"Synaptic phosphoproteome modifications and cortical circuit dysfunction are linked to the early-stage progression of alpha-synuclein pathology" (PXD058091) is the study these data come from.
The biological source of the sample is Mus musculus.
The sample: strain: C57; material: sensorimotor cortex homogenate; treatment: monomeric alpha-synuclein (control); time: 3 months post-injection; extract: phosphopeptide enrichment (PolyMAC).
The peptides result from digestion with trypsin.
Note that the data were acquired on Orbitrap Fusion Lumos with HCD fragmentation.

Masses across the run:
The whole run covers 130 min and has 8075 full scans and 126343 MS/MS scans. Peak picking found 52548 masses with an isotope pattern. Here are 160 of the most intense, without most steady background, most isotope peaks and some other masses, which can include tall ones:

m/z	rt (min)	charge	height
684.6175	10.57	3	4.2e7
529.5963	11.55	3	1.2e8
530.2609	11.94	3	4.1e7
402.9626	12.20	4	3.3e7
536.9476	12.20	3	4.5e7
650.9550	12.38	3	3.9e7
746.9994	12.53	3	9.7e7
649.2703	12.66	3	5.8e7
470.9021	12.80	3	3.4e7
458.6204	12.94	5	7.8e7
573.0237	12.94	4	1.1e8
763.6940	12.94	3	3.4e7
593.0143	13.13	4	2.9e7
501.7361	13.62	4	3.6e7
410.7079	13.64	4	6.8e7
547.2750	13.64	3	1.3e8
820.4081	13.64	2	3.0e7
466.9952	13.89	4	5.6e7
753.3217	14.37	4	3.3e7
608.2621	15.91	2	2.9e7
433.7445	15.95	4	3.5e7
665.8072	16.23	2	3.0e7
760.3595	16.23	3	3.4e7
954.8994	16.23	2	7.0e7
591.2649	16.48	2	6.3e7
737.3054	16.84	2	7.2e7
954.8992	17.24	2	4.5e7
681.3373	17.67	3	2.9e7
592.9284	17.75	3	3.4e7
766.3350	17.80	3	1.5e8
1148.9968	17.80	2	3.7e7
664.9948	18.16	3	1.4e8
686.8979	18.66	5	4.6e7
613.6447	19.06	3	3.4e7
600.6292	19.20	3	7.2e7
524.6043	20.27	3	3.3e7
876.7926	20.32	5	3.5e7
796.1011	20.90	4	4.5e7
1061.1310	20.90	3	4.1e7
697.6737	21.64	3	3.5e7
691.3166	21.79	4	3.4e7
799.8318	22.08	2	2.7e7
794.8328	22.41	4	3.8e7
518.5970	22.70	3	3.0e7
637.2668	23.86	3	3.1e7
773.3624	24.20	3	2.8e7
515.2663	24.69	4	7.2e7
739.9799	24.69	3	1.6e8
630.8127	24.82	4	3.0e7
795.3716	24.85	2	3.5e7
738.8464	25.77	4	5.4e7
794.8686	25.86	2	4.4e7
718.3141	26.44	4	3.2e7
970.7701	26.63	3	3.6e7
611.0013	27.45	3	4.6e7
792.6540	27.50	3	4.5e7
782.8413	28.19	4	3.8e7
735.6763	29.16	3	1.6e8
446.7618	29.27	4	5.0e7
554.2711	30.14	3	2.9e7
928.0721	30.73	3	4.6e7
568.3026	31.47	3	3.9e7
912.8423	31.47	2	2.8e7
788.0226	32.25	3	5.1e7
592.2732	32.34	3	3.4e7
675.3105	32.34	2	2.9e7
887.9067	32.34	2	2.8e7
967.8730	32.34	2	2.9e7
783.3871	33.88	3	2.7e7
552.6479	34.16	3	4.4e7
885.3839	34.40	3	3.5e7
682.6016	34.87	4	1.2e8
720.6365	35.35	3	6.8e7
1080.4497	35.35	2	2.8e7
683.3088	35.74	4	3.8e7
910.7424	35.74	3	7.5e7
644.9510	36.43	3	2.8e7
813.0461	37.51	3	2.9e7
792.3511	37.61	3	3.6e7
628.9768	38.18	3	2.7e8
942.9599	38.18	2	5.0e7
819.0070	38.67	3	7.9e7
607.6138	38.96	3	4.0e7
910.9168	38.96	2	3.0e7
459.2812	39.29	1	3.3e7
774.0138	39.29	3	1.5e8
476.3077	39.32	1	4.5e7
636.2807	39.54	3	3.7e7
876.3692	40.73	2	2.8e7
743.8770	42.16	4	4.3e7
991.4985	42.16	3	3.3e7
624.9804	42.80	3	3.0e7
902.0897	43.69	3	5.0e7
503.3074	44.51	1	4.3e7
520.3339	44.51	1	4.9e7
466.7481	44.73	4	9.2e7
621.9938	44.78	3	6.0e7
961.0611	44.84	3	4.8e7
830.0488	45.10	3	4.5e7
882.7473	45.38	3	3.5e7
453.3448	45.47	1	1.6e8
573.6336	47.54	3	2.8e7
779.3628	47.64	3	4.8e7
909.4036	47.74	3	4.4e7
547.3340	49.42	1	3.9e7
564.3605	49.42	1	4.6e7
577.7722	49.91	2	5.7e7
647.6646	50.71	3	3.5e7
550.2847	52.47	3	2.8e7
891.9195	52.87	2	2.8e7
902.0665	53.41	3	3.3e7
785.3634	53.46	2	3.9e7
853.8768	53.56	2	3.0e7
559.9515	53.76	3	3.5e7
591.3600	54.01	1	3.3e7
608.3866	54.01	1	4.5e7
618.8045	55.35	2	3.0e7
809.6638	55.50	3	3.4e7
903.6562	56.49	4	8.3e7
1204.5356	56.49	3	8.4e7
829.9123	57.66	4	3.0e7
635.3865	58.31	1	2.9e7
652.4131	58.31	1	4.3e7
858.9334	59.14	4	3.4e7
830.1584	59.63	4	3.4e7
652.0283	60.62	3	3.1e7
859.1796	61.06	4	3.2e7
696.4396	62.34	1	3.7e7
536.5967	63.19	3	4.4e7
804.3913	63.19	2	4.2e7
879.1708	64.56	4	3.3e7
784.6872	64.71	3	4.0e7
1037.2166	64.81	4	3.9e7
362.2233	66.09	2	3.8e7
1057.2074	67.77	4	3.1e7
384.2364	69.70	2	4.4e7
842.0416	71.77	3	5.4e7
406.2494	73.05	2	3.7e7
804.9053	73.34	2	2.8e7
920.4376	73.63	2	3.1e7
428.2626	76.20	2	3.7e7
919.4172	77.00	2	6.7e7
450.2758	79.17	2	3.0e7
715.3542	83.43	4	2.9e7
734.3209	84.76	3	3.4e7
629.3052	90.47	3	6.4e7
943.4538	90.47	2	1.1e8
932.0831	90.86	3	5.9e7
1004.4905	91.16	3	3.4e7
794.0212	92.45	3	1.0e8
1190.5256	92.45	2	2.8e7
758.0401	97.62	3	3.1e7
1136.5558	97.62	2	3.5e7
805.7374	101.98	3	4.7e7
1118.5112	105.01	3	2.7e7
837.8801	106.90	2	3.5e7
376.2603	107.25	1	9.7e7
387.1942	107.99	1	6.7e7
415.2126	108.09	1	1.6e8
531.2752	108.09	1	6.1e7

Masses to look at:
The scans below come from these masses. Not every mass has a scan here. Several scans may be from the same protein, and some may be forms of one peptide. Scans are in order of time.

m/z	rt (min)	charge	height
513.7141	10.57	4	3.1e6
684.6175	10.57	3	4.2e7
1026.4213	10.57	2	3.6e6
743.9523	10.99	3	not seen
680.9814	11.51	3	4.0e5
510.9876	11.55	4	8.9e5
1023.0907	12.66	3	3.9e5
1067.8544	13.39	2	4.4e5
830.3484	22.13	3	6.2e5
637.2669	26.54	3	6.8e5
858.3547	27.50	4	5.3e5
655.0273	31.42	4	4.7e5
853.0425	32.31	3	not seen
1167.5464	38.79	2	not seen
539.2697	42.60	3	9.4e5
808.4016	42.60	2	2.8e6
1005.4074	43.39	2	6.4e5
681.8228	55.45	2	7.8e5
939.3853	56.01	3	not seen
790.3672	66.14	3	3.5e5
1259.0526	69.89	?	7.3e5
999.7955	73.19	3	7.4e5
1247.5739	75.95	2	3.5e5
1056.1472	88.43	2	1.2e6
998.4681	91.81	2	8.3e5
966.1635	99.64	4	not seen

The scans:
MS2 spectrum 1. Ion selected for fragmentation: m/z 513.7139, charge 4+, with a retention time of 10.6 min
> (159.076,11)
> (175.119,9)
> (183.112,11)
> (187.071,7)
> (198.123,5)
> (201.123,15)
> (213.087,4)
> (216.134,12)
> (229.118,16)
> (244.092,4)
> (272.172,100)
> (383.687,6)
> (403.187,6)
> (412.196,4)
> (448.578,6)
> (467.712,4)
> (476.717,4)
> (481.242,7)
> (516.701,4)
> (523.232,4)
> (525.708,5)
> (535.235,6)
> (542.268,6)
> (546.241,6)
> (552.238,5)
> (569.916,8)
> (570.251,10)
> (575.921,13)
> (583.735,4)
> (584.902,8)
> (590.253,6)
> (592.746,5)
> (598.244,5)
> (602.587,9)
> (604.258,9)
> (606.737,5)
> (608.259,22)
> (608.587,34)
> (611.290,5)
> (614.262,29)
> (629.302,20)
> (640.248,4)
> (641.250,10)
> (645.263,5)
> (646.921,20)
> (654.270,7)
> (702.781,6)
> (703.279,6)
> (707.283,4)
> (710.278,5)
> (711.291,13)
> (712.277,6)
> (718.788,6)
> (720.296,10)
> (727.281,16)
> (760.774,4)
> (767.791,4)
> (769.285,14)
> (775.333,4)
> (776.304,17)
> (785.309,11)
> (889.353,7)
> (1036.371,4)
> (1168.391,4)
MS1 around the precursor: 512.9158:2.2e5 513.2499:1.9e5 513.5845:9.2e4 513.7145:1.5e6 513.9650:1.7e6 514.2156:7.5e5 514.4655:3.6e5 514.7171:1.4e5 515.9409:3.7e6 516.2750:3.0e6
Matched peaks:
mz,ion
175.119,y_1
272.172,y_2
640.248,y_5
727.281,y_6
525.708,y_9++
769.285,y_13++
584.902,y_15+++
608.587,y_16+++
646.921,y_17+++
229.118,b_2
542.268,y_5-H3PO4
629.302,y_6-H3PO4
383.687,y_7-H3PO4++
412.196,y_8-H3PO4++
476.717,y_9-H3PO4++
516.701,y_9-H2O++
720.296,y_13-H3PO4++
760.774,y_13-NH3++
654.270,b_12-H2O++
201.123,a_2
159.076,int(AS)
187.071,int(DA)
198.123,int(SK-H2O)
216.134,int(SK)
244.092,int(NE)
Peptide matches:
* IDASKNEEDEGHSNSS[+79.9663]PR, probability 90%
* IDASKNEEDEGHSNS[+79.9663]SPR, probability 5%
The site of the modification is ambiguous.
Source protein: Heterogeneous nuclear ribonucleoprotein D0 (Hnrnpd, Q60668)

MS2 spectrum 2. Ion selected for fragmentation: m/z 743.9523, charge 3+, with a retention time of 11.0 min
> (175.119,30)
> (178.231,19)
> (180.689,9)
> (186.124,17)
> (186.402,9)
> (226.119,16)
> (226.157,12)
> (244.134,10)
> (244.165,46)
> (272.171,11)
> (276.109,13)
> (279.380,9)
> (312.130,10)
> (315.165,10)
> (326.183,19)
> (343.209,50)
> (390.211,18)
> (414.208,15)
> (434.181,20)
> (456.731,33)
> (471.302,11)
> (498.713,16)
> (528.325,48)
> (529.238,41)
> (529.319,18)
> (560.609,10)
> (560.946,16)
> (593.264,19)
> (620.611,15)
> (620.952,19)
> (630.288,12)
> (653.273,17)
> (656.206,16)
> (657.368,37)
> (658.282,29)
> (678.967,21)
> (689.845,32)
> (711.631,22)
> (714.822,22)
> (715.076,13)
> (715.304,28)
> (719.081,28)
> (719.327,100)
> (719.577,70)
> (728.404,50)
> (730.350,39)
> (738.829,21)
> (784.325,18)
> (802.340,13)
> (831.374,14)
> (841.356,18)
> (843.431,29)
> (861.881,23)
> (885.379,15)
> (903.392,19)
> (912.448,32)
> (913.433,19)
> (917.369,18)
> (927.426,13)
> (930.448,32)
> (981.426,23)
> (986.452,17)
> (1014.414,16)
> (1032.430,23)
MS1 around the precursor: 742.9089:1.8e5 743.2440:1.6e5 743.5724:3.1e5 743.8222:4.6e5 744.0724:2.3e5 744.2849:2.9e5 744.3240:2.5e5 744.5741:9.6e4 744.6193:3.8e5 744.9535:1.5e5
Matched peaks:
mz,ion
175.119,y_1
390.211,y_3
730.350,y_6
738.829,y_12++
312.130,b_3
689.845,y_12-H3PO4++
656.206,b_6-H3PO4
Peptide matches:
* SSHC[+57.0215]DS[+79.9663]PPRSQT[+79.9663]PQDTNR, probability 70%
* SSHC[+57.0215]DS[+79.9663]PPRS[+79.9663]QTPQDTNR, probability 15%
The site of the modification is ambiguous.
Source protein: BCL2/adenovirus E1B 19 kDa protein-interacting protein 3 (Bnip3, O55003)

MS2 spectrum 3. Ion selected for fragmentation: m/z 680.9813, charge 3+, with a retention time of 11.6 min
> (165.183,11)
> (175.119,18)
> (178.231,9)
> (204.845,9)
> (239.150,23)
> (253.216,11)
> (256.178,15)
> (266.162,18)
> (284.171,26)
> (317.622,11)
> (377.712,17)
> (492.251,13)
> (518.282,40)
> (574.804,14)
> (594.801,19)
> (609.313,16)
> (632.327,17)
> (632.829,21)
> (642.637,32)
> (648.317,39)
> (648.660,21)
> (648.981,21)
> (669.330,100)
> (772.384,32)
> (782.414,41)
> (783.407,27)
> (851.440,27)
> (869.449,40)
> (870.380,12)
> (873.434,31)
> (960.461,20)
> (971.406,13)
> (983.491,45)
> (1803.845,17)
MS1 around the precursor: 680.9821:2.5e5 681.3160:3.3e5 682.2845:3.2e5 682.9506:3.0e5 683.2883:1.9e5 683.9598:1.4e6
Matched peaks:
mz,ion
284.171,y_2
518.282,y_4
971.406,y_8
256.178,b_2
669.330,b_6
782.414,b_7
869.449,b_8
983.491,b_9
492.251,b_9++
266.162,y_2-H2O
772.384,y_7-H3PO4
873.434,y_8-H3PO4
960.461,y_9-H3PO4
239.150,b_2-NH3
851.440,b_8-H2O
870.380,b_16-H2O++
648.317,p-H3PO4+++
Peptide matches:
* VRPNSDLSNSTGQS[+79.9663]PHHK, probability 98%
Source protein: MAP/microtubule affinity-regulating kinase 3 (Mark3, Q03141)

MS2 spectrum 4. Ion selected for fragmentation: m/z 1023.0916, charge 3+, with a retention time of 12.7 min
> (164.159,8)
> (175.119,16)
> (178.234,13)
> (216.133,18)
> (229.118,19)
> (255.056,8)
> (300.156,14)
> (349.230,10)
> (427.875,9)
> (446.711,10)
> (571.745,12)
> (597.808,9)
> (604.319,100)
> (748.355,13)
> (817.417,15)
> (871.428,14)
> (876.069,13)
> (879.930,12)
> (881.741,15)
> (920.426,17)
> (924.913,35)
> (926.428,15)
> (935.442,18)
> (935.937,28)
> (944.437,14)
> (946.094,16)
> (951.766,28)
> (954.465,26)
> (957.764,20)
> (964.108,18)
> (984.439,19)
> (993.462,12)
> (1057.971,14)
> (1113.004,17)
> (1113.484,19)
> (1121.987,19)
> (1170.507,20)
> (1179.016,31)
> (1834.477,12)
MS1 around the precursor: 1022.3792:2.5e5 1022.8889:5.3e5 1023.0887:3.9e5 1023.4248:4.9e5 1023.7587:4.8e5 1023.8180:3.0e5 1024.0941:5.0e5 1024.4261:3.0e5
Matched peaks:
mz,ion
175.119,y_1
817.417,y_8
604.319,y_11++
229.118,b_2
300.156,b_3
879.930,y_17-H3PO4++
944.437,y_18-H3PO4++
Peptide matches:
* IDAS[+79.9663]KNEEDEGHSNSS[+79.9663]PRHTEAAAAQR, probability 75%
* IDAS[+79.9663]KNEEDEGHS[+79.9663]NSSPRHTEAAAAQR, probability 5%
The site of the modification is ambiguous.
Source protein: Heterogeneous nuclear ribonucleoprotein D0 (Hnrnpd, Q60668), if the peptide is right

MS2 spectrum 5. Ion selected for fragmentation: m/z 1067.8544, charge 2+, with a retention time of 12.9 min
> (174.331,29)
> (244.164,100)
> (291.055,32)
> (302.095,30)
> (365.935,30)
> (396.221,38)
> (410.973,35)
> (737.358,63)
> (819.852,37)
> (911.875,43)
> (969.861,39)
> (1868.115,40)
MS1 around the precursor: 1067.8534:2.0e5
Matched peaks:
mz,ion
244.164,y_2
737.358,y_6
Peptide matches:
* AMGDEESGDS[+79.9663]DGS[+79.9663]PKTS[+79.9663]PK, probability 35%
* AMGDEES[+79.9663]GDSDGS[+79.9663]PKTS[+79.9663]PK, probability 10%
The site of the modification is ambiguous.
Source protein: Disks large-associated protein 3 (Dlgap3, Q6PFD5), if the peptide is right

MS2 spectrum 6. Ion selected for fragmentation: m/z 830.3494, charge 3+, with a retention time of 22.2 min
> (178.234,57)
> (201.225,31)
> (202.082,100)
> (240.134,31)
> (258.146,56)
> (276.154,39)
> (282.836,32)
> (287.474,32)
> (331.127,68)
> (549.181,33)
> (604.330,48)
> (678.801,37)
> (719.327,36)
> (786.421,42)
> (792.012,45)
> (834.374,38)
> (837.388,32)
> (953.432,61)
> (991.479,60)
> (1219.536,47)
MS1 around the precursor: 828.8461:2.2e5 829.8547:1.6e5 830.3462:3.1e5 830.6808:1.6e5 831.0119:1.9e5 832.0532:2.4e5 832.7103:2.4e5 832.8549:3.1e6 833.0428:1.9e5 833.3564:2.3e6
Matched peaks:
mz,ion
276.154,y_2
604.330,y_5
834.374,y_7
1219.536,y_11
678.801,y_12++
202.082,b_2
331.127,b_3
258.146,y_2-H2O
Peptide matches:
* SNESS[+79.9663]PNHSLHNEAADDSQLEK, probability 65%
* SNES[+79.9663]SPNHSLHNEAADDSQLEK, probability 10%
* SNESSPNHS[+79.9663]LHNEAADDSQLEK, probability 10%
The site of the modification is ambiguous.
Source protein: Kinase D-interacting substrate of 220 kDa (Kidins220, E9Q9B7)

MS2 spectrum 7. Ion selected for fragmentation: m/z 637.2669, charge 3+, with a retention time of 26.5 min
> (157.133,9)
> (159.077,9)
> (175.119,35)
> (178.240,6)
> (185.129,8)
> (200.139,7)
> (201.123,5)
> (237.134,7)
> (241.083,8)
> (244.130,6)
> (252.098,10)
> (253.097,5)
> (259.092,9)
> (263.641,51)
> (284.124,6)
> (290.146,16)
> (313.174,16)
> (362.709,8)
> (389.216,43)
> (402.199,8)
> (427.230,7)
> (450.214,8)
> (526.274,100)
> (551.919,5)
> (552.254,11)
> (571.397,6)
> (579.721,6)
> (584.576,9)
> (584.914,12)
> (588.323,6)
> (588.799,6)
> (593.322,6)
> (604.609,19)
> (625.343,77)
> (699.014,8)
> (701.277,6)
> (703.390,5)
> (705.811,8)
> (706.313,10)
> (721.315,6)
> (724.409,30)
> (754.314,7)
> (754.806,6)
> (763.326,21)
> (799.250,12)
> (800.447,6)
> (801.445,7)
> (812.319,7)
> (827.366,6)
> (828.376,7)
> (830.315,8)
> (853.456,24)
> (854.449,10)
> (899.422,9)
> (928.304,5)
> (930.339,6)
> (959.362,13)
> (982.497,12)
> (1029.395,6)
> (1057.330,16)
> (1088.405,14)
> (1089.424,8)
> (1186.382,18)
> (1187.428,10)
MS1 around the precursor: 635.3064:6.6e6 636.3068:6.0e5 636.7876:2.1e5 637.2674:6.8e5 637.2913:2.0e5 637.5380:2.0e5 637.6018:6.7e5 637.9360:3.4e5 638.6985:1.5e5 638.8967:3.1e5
Matched peaks:
mz,ion
175.119,y_1
290.146,y_2
389.216,y_3
526.274,y_4
263.641,y_4++
625.343,y_5
313.174,y_5++
724.409,y_6
362.709,y_6++
853.456,y_7
427.230,y_7++
982.497,y_8
754.806,y_12++
812.319,y_13++
584.576,y_14+++
159.077,b_2
402.199,b_4
799.250,b_7
928.304,b_8
1057.330,b_9
1186.382,b_10
705.811,y_12-H3PO4++
763.326,y_13-H3PO4++
827.366,y_14-H3PO4++
701.277,b_7-H3PO4
830.315,b_8-H3PO4
959.362,b_9-H3PO4
1088.405,b_10-H3PO4
604.609,p-H3PO4+++
200.139,int(AK)
237.134,int(VH)
241.083,int(EE-H2O)
244.130,int(KD)
259.092,int(EE)
584.914,y_14+++ 13C
706.313,y_12-H3PO4++ 13C
Peptide matches:
* SAKDS[+79.9663]DDEEEVVHVDR, probability 99%
Source protein: Syntaxin-1B (Stx1b, P61264)

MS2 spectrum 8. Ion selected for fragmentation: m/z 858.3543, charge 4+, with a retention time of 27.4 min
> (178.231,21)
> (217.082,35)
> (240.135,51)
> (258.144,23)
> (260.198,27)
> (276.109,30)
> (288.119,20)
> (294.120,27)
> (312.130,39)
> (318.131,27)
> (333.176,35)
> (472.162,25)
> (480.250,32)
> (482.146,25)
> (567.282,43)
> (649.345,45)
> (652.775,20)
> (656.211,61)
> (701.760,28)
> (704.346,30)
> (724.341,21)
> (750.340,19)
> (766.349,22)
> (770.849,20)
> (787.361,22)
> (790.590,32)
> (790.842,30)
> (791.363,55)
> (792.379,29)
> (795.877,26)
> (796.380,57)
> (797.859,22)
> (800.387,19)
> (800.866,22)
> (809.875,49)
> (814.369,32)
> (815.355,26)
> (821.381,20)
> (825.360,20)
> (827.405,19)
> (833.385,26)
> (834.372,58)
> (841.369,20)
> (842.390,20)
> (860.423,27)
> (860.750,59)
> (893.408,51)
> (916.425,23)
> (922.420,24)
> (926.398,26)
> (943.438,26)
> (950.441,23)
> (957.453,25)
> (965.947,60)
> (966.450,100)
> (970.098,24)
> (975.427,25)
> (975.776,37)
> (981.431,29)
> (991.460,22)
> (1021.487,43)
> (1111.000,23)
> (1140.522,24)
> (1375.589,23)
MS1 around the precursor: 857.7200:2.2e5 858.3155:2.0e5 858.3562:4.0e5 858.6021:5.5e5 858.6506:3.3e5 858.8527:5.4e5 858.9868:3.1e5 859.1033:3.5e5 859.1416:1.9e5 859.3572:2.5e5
Matched peaks:
mz,ion
333.176,y_3
480.250,y_4
567.282,y_5
704.346,y_6
791.363,y_7
795.877,y_14++
965.947,y_17++
312.130,b_3
472.162,b_4
258.144,y_2-H2O
787.361,y_14-NH3++
957.453,y_17-NH3++
294.120,b_3-H2O
656.211,b_6-H3PO4
701.760,b_12-H3PO4++
966.450,y_17++ 13C
Peptide matches:
* SSHC[+57.0215]DS[+79.9663]PPRSQT[+79.9663]PQDTNRAEIDSHSFGEK, probability 55%
* SSHC[+57.0215]DS[+79.9663]PPRS[+79.9663]QTPQDTNRAEIDSHSFGEK, probability 30%
The site of the modification is ambiguous.
Source protein: BCL2/adenovirus E1B 19 kDa protein-interacting protein 3 (Bnip3, O55003)

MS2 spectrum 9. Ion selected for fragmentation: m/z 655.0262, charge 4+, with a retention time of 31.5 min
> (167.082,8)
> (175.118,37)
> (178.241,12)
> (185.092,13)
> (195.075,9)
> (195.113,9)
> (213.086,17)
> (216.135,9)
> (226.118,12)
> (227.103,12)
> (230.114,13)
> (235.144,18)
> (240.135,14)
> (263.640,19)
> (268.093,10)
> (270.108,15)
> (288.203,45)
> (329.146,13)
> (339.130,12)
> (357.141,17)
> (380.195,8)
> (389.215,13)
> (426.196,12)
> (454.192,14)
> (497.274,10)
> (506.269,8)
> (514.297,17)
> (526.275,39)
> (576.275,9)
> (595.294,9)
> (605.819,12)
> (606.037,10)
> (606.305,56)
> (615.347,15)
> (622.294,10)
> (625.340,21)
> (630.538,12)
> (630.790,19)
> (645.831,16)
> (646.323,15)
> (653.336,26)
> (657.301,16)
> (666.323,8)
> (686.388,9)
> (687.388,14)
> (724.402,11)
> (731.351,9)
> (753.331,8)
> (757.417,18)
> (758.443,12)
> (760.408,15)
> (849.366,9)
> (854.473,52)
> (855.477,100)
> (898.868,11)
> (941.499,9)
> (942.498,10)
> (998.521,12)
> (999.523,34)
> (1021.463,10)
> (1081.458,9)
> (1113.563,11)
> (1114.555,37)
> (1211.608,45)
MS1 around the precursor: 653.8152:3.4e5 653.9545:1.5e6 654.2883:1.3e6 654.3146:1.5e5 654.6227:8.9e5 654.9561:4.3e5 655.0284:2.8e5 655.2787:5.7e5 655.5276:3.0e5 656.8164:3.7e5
Against scan 7, this peptide measures about 707.30 Da heavier. Recurring here: that scan's y_1, y_3, y_4, y_4++, y_5 and y_6.
Matched peaks:
mz,ion
175.118,y_1
389.215,y_3
195.113,y_3++
526.275,y_4
263.640,y_4++
625.340,y_5
724.402,y_6
230.114,b_2
213.086,b_2-NH3
849.366,b_7-NH3
506.269,b_9-H3PO4++
630.538,p-H3PO4++++
630.790,p-H3PO4++++ 13C
Peptide matches:
* TQELRS[+79.9663]AKDS[+79.9663]DDEEEVVHVDR, probability 90%
Source protein: Syntaxin-1B (Stx1b, P61264)

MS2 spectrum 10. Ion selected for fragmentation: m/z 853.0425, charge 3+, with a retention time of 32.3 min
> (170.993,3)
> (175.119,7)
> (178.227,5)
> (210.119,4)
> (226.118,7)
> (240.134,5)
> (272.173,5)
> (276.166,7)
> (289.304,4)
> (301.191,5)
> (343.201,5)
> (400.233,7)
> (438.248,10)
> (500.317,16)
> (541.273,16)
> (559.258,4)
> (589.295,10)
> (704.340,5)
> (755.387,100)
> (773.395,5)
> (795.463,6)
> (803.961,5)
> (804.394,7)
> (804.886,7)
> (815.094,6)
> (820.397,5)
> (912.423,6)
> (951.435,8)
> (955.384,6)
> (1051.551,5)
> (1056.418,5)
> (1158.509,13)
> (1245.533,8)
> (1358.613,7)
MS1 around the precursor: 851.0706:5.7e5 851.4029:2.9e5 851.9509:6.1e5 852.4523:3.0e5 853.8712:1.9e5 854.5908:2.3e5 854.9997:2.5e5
Matched peaks:
mz,ion
175.119,y_1
276.166,y_2
589.295,y_5
1158.509,y_10
1245.533,y_11
1358.613,y_12
541.273,b_5-H3PO4
Peptide matches:
* SRDLS[+79.9663]PPDNHLSPQNDDSPETR, probability 60%
* S[+79.9663]RDLSPPDNHLSPQNDDSPETR, probability 25%
The site of the modification is ambiguous.
Source protein: E3 ubiquitin-protein ligase TRIM37 (Trim37, Q6PCX9)

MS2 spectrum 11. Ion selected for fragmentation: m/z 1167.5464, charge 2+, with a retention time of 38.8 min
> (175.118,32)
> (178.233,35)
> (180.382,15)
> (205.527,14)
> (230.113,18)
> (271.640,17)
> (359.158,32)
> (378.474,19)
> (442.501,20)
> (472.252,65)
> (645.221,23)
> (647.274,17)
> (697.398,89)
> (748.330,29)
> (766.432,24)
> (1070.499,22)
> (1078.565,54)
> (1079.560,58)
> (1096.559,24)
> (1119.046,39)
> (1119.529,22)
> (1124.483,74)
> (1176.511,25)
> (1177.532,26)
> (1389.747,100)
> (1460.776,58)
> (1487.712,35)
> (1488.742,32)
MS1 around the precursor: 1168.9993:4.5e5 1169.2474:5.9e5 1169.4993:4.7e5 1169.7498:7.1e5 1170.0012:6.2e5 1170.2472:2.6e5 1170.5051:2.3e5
Matched peaks:
mz,ion
175.118,y_1
472.252,y_4
697.398,y_6
1487.712,y_13
230.113,b_2
359.158,b_3
766.432,y_7-H3PO4
1078.565,y_10-H3PO4
1389.747,y_13-H3PO4
1460.776,y_14-H3PO4
645.221,b_6-H2O
1079.560,y_10-H3PO4 13C
Peptide matches:
* TQESC[+57.0215]GIAPLTPSQS[+79.9663]PKPEAR, probability 80%
* TQESC[+57.0215]GIAPLTPS[+79.9663]QSPKPEAR, probability 10%
The site of the modification is ambiguous.
Source protein: Heat shock 70 kDa protein 12B (Hspa12b, Q9CZJ2)

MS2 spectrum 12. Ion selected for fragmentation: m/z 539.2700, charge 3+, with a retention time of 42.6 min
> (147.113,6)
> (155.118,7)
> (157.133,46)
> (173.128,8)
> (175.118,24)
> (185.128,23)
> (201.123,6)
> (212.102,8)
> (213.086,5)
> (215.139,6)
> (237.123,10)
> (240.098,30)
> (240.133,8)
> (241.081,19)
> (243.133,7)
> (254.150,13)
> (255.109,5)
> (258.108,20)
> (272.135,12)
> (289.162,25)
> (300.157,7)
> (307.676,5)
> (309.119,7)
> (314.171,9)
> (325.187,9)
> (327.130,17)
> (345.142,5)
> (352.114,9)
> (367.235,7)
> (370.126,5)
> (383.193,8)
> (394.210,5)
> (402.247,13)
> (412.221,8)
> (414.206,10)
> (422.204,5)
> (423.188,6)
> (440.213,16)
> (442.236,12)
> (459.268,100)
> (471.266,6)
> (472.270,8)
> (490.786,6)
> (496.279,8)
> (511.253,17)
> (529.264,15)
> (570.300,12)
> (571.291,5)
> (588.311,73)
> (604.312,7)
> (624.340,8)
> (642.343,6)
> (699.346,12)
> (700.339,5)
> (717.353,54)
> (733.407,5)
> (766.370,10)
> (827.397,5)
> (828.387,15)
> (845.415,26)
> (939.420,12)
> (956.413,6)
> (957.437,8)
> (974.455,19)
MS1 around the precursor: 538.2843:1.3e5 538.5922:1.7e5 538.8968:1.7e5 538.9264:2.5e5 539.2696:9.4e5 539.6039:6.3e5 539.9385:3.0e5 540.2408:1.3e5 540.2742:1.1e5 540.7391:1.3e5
Matched peaks:
mz,ion
175.118,y_1
289.162,y_2
402.247,y_3
459.268,y_4
588.311,y_5
717.353,y_6
845.415,y_7
974.455,y_8
185.128,b_2
314.171,b_3
529.264,b_5
642.343,b_6
272.135,y_2-NH3
570.300,y_5-H2O
699.346,y_6-H2O
827.397,y_7-H2O
828.387,y_7-NH3
414.206,y_7-H2O++
957.437,y_8-NH3
511.253,b_5-H2O
624.340,b_6-H2O
157.133,a_2
173.128,int(SI-CO)
201.123,int(SI)
215.139,int(IE-CO)
240.098,int(EQ-H2O)
243.133,int(IE)
258.108,int(EQ)
300.157,int(EGL)
327.130,int(EQS-H2O)
345.142,int(EQS)
Peptide matches:
* AIEQSIEQEEGLNR, probability 99%
Source protein: Syntaxin-1B (Stx1b, P61264)

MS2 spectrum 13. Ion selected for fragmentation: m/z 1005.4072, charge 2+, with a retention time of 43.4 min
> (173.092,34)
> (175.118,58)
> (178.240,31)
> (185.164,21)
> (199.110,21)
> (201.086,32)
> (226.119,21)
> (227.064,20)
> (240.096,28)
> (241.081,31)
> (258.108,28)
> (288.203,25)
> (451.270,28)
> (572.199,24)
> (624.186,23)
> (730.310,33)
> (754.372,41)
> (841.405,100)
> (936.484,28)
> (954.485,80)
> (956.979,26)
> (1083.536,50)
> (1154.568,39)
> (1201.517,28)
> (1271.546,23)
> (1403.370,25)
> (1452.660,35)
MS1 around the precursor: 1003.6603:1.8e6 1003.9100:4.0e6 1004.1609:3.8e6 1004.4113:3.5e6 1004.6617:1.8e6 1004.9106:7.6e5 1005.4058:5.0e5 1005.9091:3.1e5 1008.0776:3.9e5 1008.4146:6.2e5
Matched peaks:
mz,ion
175.118,y_1
288.203,y_2
451.270,y_3
754.372,y_6
841.405,y_7
954.485,y_8
1083.536,y_9
1154.568,y_10
936.484,y_8-H2O
1452.660,y_13-H3PO4
173.092,int(AE-CO)
201.086,int(AE)
240.096,int(QE-H2O)
258.108,int(QE)
Peptide matches:
* DSQENS[+79.9663]DAELSSSEYIR, probability 95%
Source protein: Chromosome alignment-maintaining phosphoprotein 1 (Champ1, Q8K327)

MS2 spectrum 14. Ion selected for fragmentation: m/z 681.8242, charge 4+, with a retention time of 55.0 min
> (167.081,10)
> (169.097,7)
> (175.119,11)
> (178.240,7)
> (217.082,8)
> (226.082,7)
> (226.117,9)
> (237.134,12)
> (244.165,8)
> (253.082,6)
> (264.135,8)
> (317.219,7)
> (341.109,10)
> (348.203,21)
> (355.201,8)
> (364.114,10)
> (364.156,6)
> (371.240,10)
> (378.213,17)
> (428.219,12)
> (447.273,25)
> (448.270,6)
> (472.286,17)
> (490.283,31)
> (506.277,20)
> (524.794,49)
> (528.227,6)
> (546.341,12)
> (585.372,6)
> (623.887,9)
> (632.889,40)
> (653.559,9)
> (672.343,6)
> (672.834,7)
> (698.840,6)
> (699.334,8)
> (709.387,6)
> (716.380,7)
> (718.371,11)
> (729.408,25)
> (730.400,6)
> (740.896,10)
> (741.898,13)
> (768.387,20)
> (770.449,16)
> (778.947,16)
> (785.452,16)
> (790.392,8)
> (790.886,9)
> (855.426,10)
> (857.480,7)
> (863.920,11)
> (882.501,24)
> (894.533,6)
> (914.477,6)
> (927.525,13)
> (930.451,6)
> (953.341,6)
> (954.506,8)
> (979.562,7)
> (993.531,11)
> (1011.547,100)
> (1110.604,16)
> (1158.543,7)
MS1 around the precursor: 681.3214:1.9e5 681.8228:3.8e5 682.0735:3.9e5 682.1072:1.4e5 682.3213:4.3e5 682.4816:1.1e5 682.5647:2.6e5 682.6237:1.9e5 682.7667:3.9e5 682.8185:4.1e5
Matched peaks:
mz,ion
244.165,y_2
716.380,y_6
914.477,y_8
1011.547,y_9
506.277,y_9++
1110.604,y_10
729.408,y_13++
778.947,y_14++
993.531,y_9-H2O
226.082,b_2-H2O
341.109,b_3-H2O
348.203,int(PIH)
447.273,int(VPIH)
Peptide matches:
* ENDMS[+79.9663]PSNNVVPIHVPPTTENKPK, probability 75%
* ENDMSPS[+79.9663]NNVVPIHVPPTTENKPK, probability 15%
The site of the modification is ambiguous.
Source protein: Ras-related protein Rab-11A (Rab11a, P62492)

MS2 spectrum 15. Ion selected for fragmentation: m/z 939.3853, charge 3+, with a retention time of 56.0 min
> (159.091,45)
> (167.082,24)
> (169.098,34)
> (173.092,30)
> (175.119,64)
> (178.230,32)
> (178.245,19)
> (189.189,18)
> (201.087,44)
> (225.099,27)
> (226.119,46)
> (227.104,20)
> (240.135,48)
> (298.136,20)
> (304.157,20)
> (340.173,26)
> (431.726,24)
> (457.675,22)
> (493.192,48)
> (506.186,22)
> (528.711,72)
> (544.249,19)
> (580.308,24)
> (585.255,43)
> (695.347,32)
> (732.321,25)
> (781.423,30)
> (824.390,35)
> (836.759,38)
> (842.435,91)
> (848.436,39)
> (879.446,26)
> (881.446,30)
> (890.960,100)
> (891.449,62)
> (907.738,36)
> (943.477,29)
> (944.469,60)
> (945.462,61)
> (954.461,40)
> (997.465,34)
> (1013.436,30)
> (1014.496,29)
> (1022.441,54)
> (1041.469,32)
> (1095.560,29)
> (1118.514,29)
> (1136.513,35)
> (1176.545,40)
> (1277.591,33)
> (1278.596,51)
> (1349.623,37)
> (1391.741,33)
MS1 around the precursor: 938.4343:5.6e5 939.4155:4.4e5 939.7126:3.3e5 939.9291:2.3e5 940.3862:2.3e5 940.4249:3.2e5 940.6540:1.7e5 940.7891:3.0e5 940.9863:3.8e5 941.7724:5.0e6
Matched peaks:
mz,ion
175.119,y_1
304.157,y_2
580.308,y_4
695.347,y_5
824.390,y_6
201.087,b_2
1022.441,y_8-H3PO4
173.092,a_2
Peptide matches:
* AEIDSHSFGEKNS[+79.9663]TLS[+79.9663]EEDYIER, probability 30%
* AEIDSHS[+79.9663]FGEKNSTLS[+79.9663]EEDYIER, probability 20%
* AEIDS[+79.9663]HSFGEKNSTLS[+79.9663]EEDYIER, probability 20%
* AEIDSHSFGEKNST[+79.9663]LS[+79.9663]EEDYIER, probability 10%
The site of the modification is ambiguous.
Source protein: BCL2/adenovirus E1B 19 kDa protein-interacting protein 3 (Bnip3, O55003)

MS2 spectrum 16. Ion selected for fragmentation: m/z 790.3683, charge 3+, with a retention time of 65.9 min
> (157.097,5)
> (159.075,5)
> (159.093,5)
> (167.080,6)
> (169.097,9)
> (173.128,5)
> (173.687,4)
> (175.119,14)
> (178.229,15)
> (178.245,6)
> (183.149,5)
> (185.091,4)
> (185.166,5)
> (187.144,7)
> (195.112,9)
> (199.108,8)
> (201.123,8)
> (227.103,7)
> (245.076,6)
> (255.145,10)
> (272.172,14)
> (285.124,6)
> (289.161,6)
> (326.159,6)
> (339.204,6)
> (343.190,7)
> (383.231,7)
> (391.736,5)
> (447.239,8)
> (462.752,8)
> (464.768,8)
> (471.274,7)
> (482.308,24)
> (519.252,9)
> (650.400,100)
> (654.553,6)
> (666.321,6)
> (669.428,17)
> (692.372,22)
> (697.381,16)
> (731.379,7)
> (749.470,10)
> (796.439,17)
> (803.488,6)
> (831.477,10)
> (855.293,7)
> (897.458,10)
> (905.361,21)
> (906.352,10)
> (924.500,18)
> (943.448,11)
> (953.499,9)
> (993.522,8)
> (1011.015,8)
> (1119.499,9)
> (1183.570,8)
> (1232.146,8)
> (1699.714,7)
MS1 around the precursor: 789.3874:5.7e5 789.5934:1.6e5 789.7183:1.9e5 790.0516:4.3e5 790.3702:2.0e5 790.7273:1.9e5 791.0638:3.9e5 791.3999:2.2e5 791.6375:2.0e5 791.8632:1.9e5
Matched peaks:
mz,ion
175.119,y_1
289.161,y_2
519.252,y_4
343.190,b_2
697.381,b_6
796.439,b_7
924.500,b_8
462.752,b_8++
905.361,y_8-H3PO4
1119.499,y_10-H3PO4
326.159,b_2-NH3
159.093,imm. W
Peptide matches:
* WRPSIGVQVETIS[+79.9663]DSDTENR, probability 45%
* WRPSIGVQVETISDS[+79.9663]DTENR, probability 40%
The site of the modification is ambiguous.
Source protein: Disks large-associated protein 3 (Dlgap3, Q6PFD5)

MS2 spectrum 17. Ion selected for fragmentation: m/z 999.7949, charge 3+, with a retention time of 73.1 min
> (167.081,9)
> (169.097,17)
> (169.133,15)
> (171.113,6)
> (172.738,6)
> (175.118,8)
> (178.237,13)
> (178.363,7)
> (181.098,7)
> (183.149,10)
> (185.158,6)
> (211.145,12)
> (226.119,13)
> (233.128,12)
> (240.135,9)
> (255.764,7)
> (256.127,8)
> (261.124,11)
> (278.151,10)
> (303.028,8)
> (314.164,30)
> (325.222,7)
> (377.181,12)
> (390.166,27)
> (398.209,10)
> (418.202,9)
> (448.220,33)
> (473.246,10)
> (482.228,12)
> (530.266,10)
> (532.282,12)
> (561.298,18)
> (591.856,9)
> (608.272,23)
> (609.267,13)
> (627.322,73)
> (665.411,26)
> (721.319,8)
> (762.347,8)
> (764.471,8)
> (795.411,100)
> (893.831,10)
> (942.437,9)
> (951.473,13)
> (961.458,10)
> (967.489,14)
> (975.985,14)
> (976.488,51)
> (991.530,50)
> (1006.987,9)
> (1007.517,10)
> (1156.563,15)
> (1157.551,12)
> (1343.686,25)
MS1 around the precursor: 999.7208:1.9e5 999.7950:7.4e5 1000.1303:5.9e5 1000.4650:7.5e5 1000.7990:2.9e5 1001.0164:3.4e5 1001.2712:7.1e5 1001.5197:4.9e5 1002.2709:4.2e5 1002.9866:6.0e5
Matched peaks:
mz,ion
175.118,y_1
473.246,y_5
530.266,y_6
627.322,y_7
314.164,y_7++
795.411,y_9
398.209,y_9++
991.530,y_11
975.985,y_22-H3PO4++
226.119,int(APG)
256.127,int(GPT)
390.166,int(PYE)
Peptide matches:
* EGYPLPYEPPATDGS[+79.9663]PGPTPVPAPGPGSGR, probability 70%
* EGYPLPYEPPAT[+79.9663]DGSPGPTPVPAPGPGSGR, probability 10%
* EGYPLPYEPPATDGSPGPT[+79.9663]PVPAPGPGSGR, probability 5%
The site of the modification is ambiguous.
Source protein: Disks large-associated protein 3 (Dlgap3, Q6PFD5)

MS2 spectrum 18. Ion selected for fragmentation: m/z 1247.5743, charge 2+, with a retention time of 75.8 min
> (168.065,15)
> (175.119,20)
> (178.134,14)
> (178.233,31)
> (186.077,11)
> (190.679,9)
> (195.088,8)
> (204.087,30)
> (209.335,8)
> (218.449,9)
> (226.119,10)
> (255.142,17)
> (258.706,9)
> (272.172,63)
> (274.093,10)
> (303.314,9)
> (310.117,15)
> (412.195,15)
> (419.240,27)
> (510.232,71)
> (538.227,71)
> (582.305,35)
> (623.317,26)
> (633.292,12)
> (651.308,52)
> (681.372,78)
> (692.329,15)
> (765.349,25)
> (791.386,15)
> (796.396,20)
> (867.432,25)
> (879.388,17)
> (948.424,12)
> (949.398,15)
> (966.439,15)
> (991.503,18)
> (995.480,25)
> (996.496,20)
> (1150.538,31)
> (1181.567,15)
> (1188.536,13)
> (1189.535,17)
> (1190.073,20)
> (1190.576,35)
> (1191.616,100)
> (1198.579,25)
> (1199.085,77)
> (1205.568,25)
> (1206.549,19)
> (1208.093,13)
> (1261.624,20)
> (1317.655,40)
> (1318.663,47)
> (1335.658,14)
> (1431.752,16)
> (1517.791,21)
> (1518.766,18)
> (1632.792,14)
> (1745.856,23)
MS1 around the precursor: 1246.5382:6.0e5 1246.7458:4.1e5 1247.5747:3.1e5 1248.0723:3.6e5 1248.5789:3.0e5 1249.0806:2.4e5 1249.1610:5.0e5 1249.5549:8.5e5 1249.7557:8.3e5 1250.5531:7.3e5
Matched peaks:
mz,ion
175.119,y_1
272.172,y_2
419.240,y_3
582.305,y_4
681.372,y_5
796.396,y_6
867.432,y_7
995.480,y_8
1191.616,y_10
538.227,b_5
651.308,b_6
765.349,b_7
879.388,b_8
966.439,b_9
255.142,y_2-NH3
1317.655,y_12-H3PO4
1517.791,y_14-H3PO4
1745.856,y_16-H3PO4
633.292,b_6-H2O
948.424,b_9-H2O
949.398,b_9-NH3
1205.568,b_12-H3PO4
510.232,a_5
623.317,a_6
1198.579,p-H3PO4++
195.088,int(GH)
310.117,int(DGH)
1318.663,y_12-H3PO4 13C
Peptide matches:
* LDDGHLNNSLGS[+79.9663]PVQADVYFPR, probability 98%
Source protein: Galectin-related protein (Lgalsl, Q8VED9)

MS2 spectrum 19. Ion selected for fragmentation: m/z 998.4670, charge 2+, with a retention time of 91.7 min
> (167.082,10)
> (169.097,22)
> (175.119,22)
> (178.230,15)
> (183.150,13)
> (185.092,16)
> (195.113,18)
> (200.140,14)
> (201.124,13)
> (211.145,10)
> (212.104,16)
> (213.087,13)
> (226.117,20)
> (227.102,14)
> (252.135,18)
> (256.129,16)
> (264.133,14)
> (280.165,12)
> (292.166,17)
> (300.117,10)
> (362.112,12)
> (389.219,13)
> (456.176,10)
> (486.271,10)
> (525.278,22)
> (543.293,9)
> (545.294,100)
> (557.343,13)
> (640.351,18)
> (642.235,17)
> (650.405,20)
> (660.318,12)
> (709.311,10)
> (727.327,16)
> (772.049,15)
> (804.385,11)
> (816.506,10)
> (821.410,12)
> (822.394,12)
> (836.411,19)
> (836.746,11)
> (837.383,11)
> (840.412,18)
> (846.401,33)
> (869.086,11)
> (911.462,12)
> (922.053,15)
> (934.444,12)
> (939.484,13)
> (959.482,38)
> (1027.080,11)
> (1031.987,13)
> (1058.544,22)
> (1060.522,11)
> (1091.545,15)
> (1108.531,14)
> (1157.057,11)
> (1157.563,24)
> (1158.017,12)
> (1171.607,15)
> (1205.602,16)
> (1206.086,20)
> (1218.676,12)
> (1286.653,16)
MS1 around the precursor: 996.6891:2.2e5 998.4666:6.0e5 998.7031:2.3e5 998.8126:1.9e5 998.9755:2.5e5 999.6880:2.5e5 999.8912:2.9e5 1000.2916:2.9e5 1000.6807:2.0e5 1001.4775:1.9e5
Matched peaks:
mz,ion
545.294,y_5
660.318,y_6
846.401,y_7
959.482,y_8
1058.544,y_9
1286.653,y_11
201.124,b_2
727.327,b_8-H3PO4
840.412,b_9-H3PO4
939.484,b_10-H3PO4
300.117,int(PDS)
Peptide matches:
* ISVGS[+79.9663]DADLVIWDPDSVK, probability 85%
Source protein: Dihydropyrimidinase-related protein 2 (Dpysl2, O08553)

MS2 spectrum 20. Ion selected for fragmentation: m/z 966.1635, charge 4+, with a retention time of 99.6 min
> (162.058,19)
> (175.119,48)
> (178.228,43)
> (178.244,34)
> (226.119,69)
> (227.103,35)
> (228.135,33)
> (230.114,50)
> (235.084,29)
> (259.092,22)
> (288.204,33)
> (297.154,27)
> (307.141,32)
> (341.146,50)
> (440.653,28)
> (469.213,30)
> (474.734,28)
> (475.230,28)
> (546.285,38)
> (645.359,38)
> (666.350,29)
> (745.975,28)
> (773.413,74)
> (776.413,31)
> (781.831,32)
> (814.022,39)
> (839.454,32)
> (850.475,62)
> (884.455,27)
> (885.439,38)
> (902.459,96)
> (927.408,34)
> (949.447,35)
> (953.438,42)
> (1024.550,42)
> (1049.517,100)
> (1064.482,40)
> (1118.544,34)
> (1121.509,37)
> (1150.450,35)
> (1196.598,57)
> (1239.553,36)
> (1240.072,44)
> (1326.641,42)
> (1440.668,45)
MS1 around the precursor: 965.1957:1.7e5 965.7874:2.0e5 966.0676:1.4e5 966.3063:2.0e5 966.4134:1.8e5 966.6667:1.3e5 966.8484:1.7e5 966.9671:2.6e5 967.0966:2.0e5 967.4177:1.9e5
Matched peaks:
mz,ion
175.119,y_1
288.204,y_2
546.285,y_4
645.359,y_5
773.413,y_6
902.459,y_7
1049.517,y_8
1196.598,y_9
1440.668,y_11
1121.509,y_17++
1239.553,y_19++
884.455,y_7-H2O
885.439,y_7-NH3
Peptide matches:
* SAKDS[+79.9663]DDEEEVVHVDRDHFMDEFFEQVEEIR, probability 45%
* S[+79.9663]AKDSDDEEEVVHVDRDHFMDEFFEQVEEIR, probability 40%
The site of the modification is ambiguous.
Source protein: Syntaxin-1B (Stx1b, P61264)

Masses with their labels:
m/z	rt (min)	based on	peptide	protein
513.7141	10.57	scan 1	IDASKNEEDEGHSNSS[+79.9663]PR (site uncertain)	Hnrnpd
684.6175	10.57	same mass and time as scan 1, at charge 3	IDASKNEEDEGHSNSS[+79.9663]PR (site uncertain)	Hnrnpd
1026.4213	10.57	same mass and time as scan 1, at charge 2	IDASKNEEDEGHSNSS[+79.9663]PR (site uncertain)	Hnrnpd
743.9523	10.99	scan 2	SSHC[+57.0215]DS[+79.9663]PPRSQT[+79.9663]PQDTNR (site uncertain)	Bnip3
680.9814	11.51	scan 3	VRPNSDLSNSTGQS[+79.9663]PHHK	Mark3
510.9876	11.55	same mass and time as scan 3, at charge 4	VRPNSDLSNSTGQS[+79.9663]PHHK	Mark3
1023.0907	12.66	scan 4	IDAS[+79.9663]KNEEDEGHSNSS[+79.9663]PRHTEAAAAQR (uncertain)	Hnrnpd, if the peptide is right
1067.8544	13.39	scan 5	AMGDEESGDS[+79.9663]DGS[+79.9663]PKTS[+79.9663]PK (only a guess)	Dlgap3, if the peptide is right
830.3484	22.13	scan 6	SNESS[+79.9663]PNHSLHNEAADDSQLEK (site uncertain)	Kidins220
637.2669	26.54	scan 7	SAKDS[+79.9663]DDEEEVVHVDR	Stx1b
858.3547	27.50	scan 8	SSHC[+57.0215]DS[+79.9663]PPRSQT[+79.9663]PQDTNRAEIDSHSFGEK (site uncertain)	Bnip3
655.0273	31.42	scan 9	TQELRS[+79.9663]AKDS[+79.9663]DDEEEVVHVDR	Stx1b
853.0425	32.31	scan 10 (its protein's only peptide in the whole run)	SRDLS[+79.9663]PPDNHLSPQNDDSPETR (site uncertain)	Trim37 (rests on one peptide)
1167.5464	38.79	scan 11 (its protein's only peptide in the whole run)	TQESC[+57.0215]GIAPLTPSQS[+79.9663]PKPEAR (site uncertain)	Hspa12b (rests on one peptide)
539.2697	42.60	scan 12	AIEQSIEQEEGLNR	Stx1b
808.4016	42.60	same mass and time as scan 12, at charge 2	AIEQSIEQEEGLNR	Stx1b
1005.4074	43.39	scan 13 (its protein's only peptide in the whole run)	DSQENS[+79.9663]DAELSSSEYIR	Champ1 (rests on one peptide)
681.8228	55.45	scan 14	ENDMS[+79.9663]PSNNVVPIHVPPTTENKPK (site uncertain)	Rab11a
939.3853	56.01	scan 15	AEIDSHSFGEKNS[+79.9663]TLS[+79.9663]EEDYIER (site uncertain)	Bnip3
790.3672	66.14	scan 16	WRPSIGVQVETIS[+79.9663]DSDTENR (site uncertain)	Dlgap3
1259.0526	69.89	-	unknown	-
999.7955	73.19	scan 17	EGYPLPYEPPATDGS[+79.9663]PGPTPVPAPGPGSGR (site uncertain)	Dlgap3
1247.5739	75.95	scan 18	LDDGHLNNSLGS[+79.9663]PVQADVYFPR	Lgalsl
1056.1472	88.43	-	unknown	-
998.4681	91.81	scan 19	ISVGS[+79.9663]DADLVIWDPDSVK	Dpysl2
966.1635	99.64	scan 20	SAKDS[+79.9663]DDEEEVVHVDRDHFMDEFFEQVEEIR (site uncertain)	Stx1b

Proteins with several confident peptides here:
- Scans 2, 8 and 15: 3 peptides of BCL2/adenovirus E1B 19 kDa protein-interacting protein 3 (Bnip3, O55003). These scans cover residues 55-95 of its 187 residues.
- Scans 7, 9, 12 and 20: 4 peptides of Syntaxin-1B (Stx1b, P61264). These scans cover residues 5-40 and 94-107 of its 288 residues.
- Scans 16 and 17: 2 peptides of Disks large-associated protein 3 (Dlgap3, Q6PFD5). These scans cover residues 629-648 and 739-768 of its 977 residues. Scan 5 may belong here too.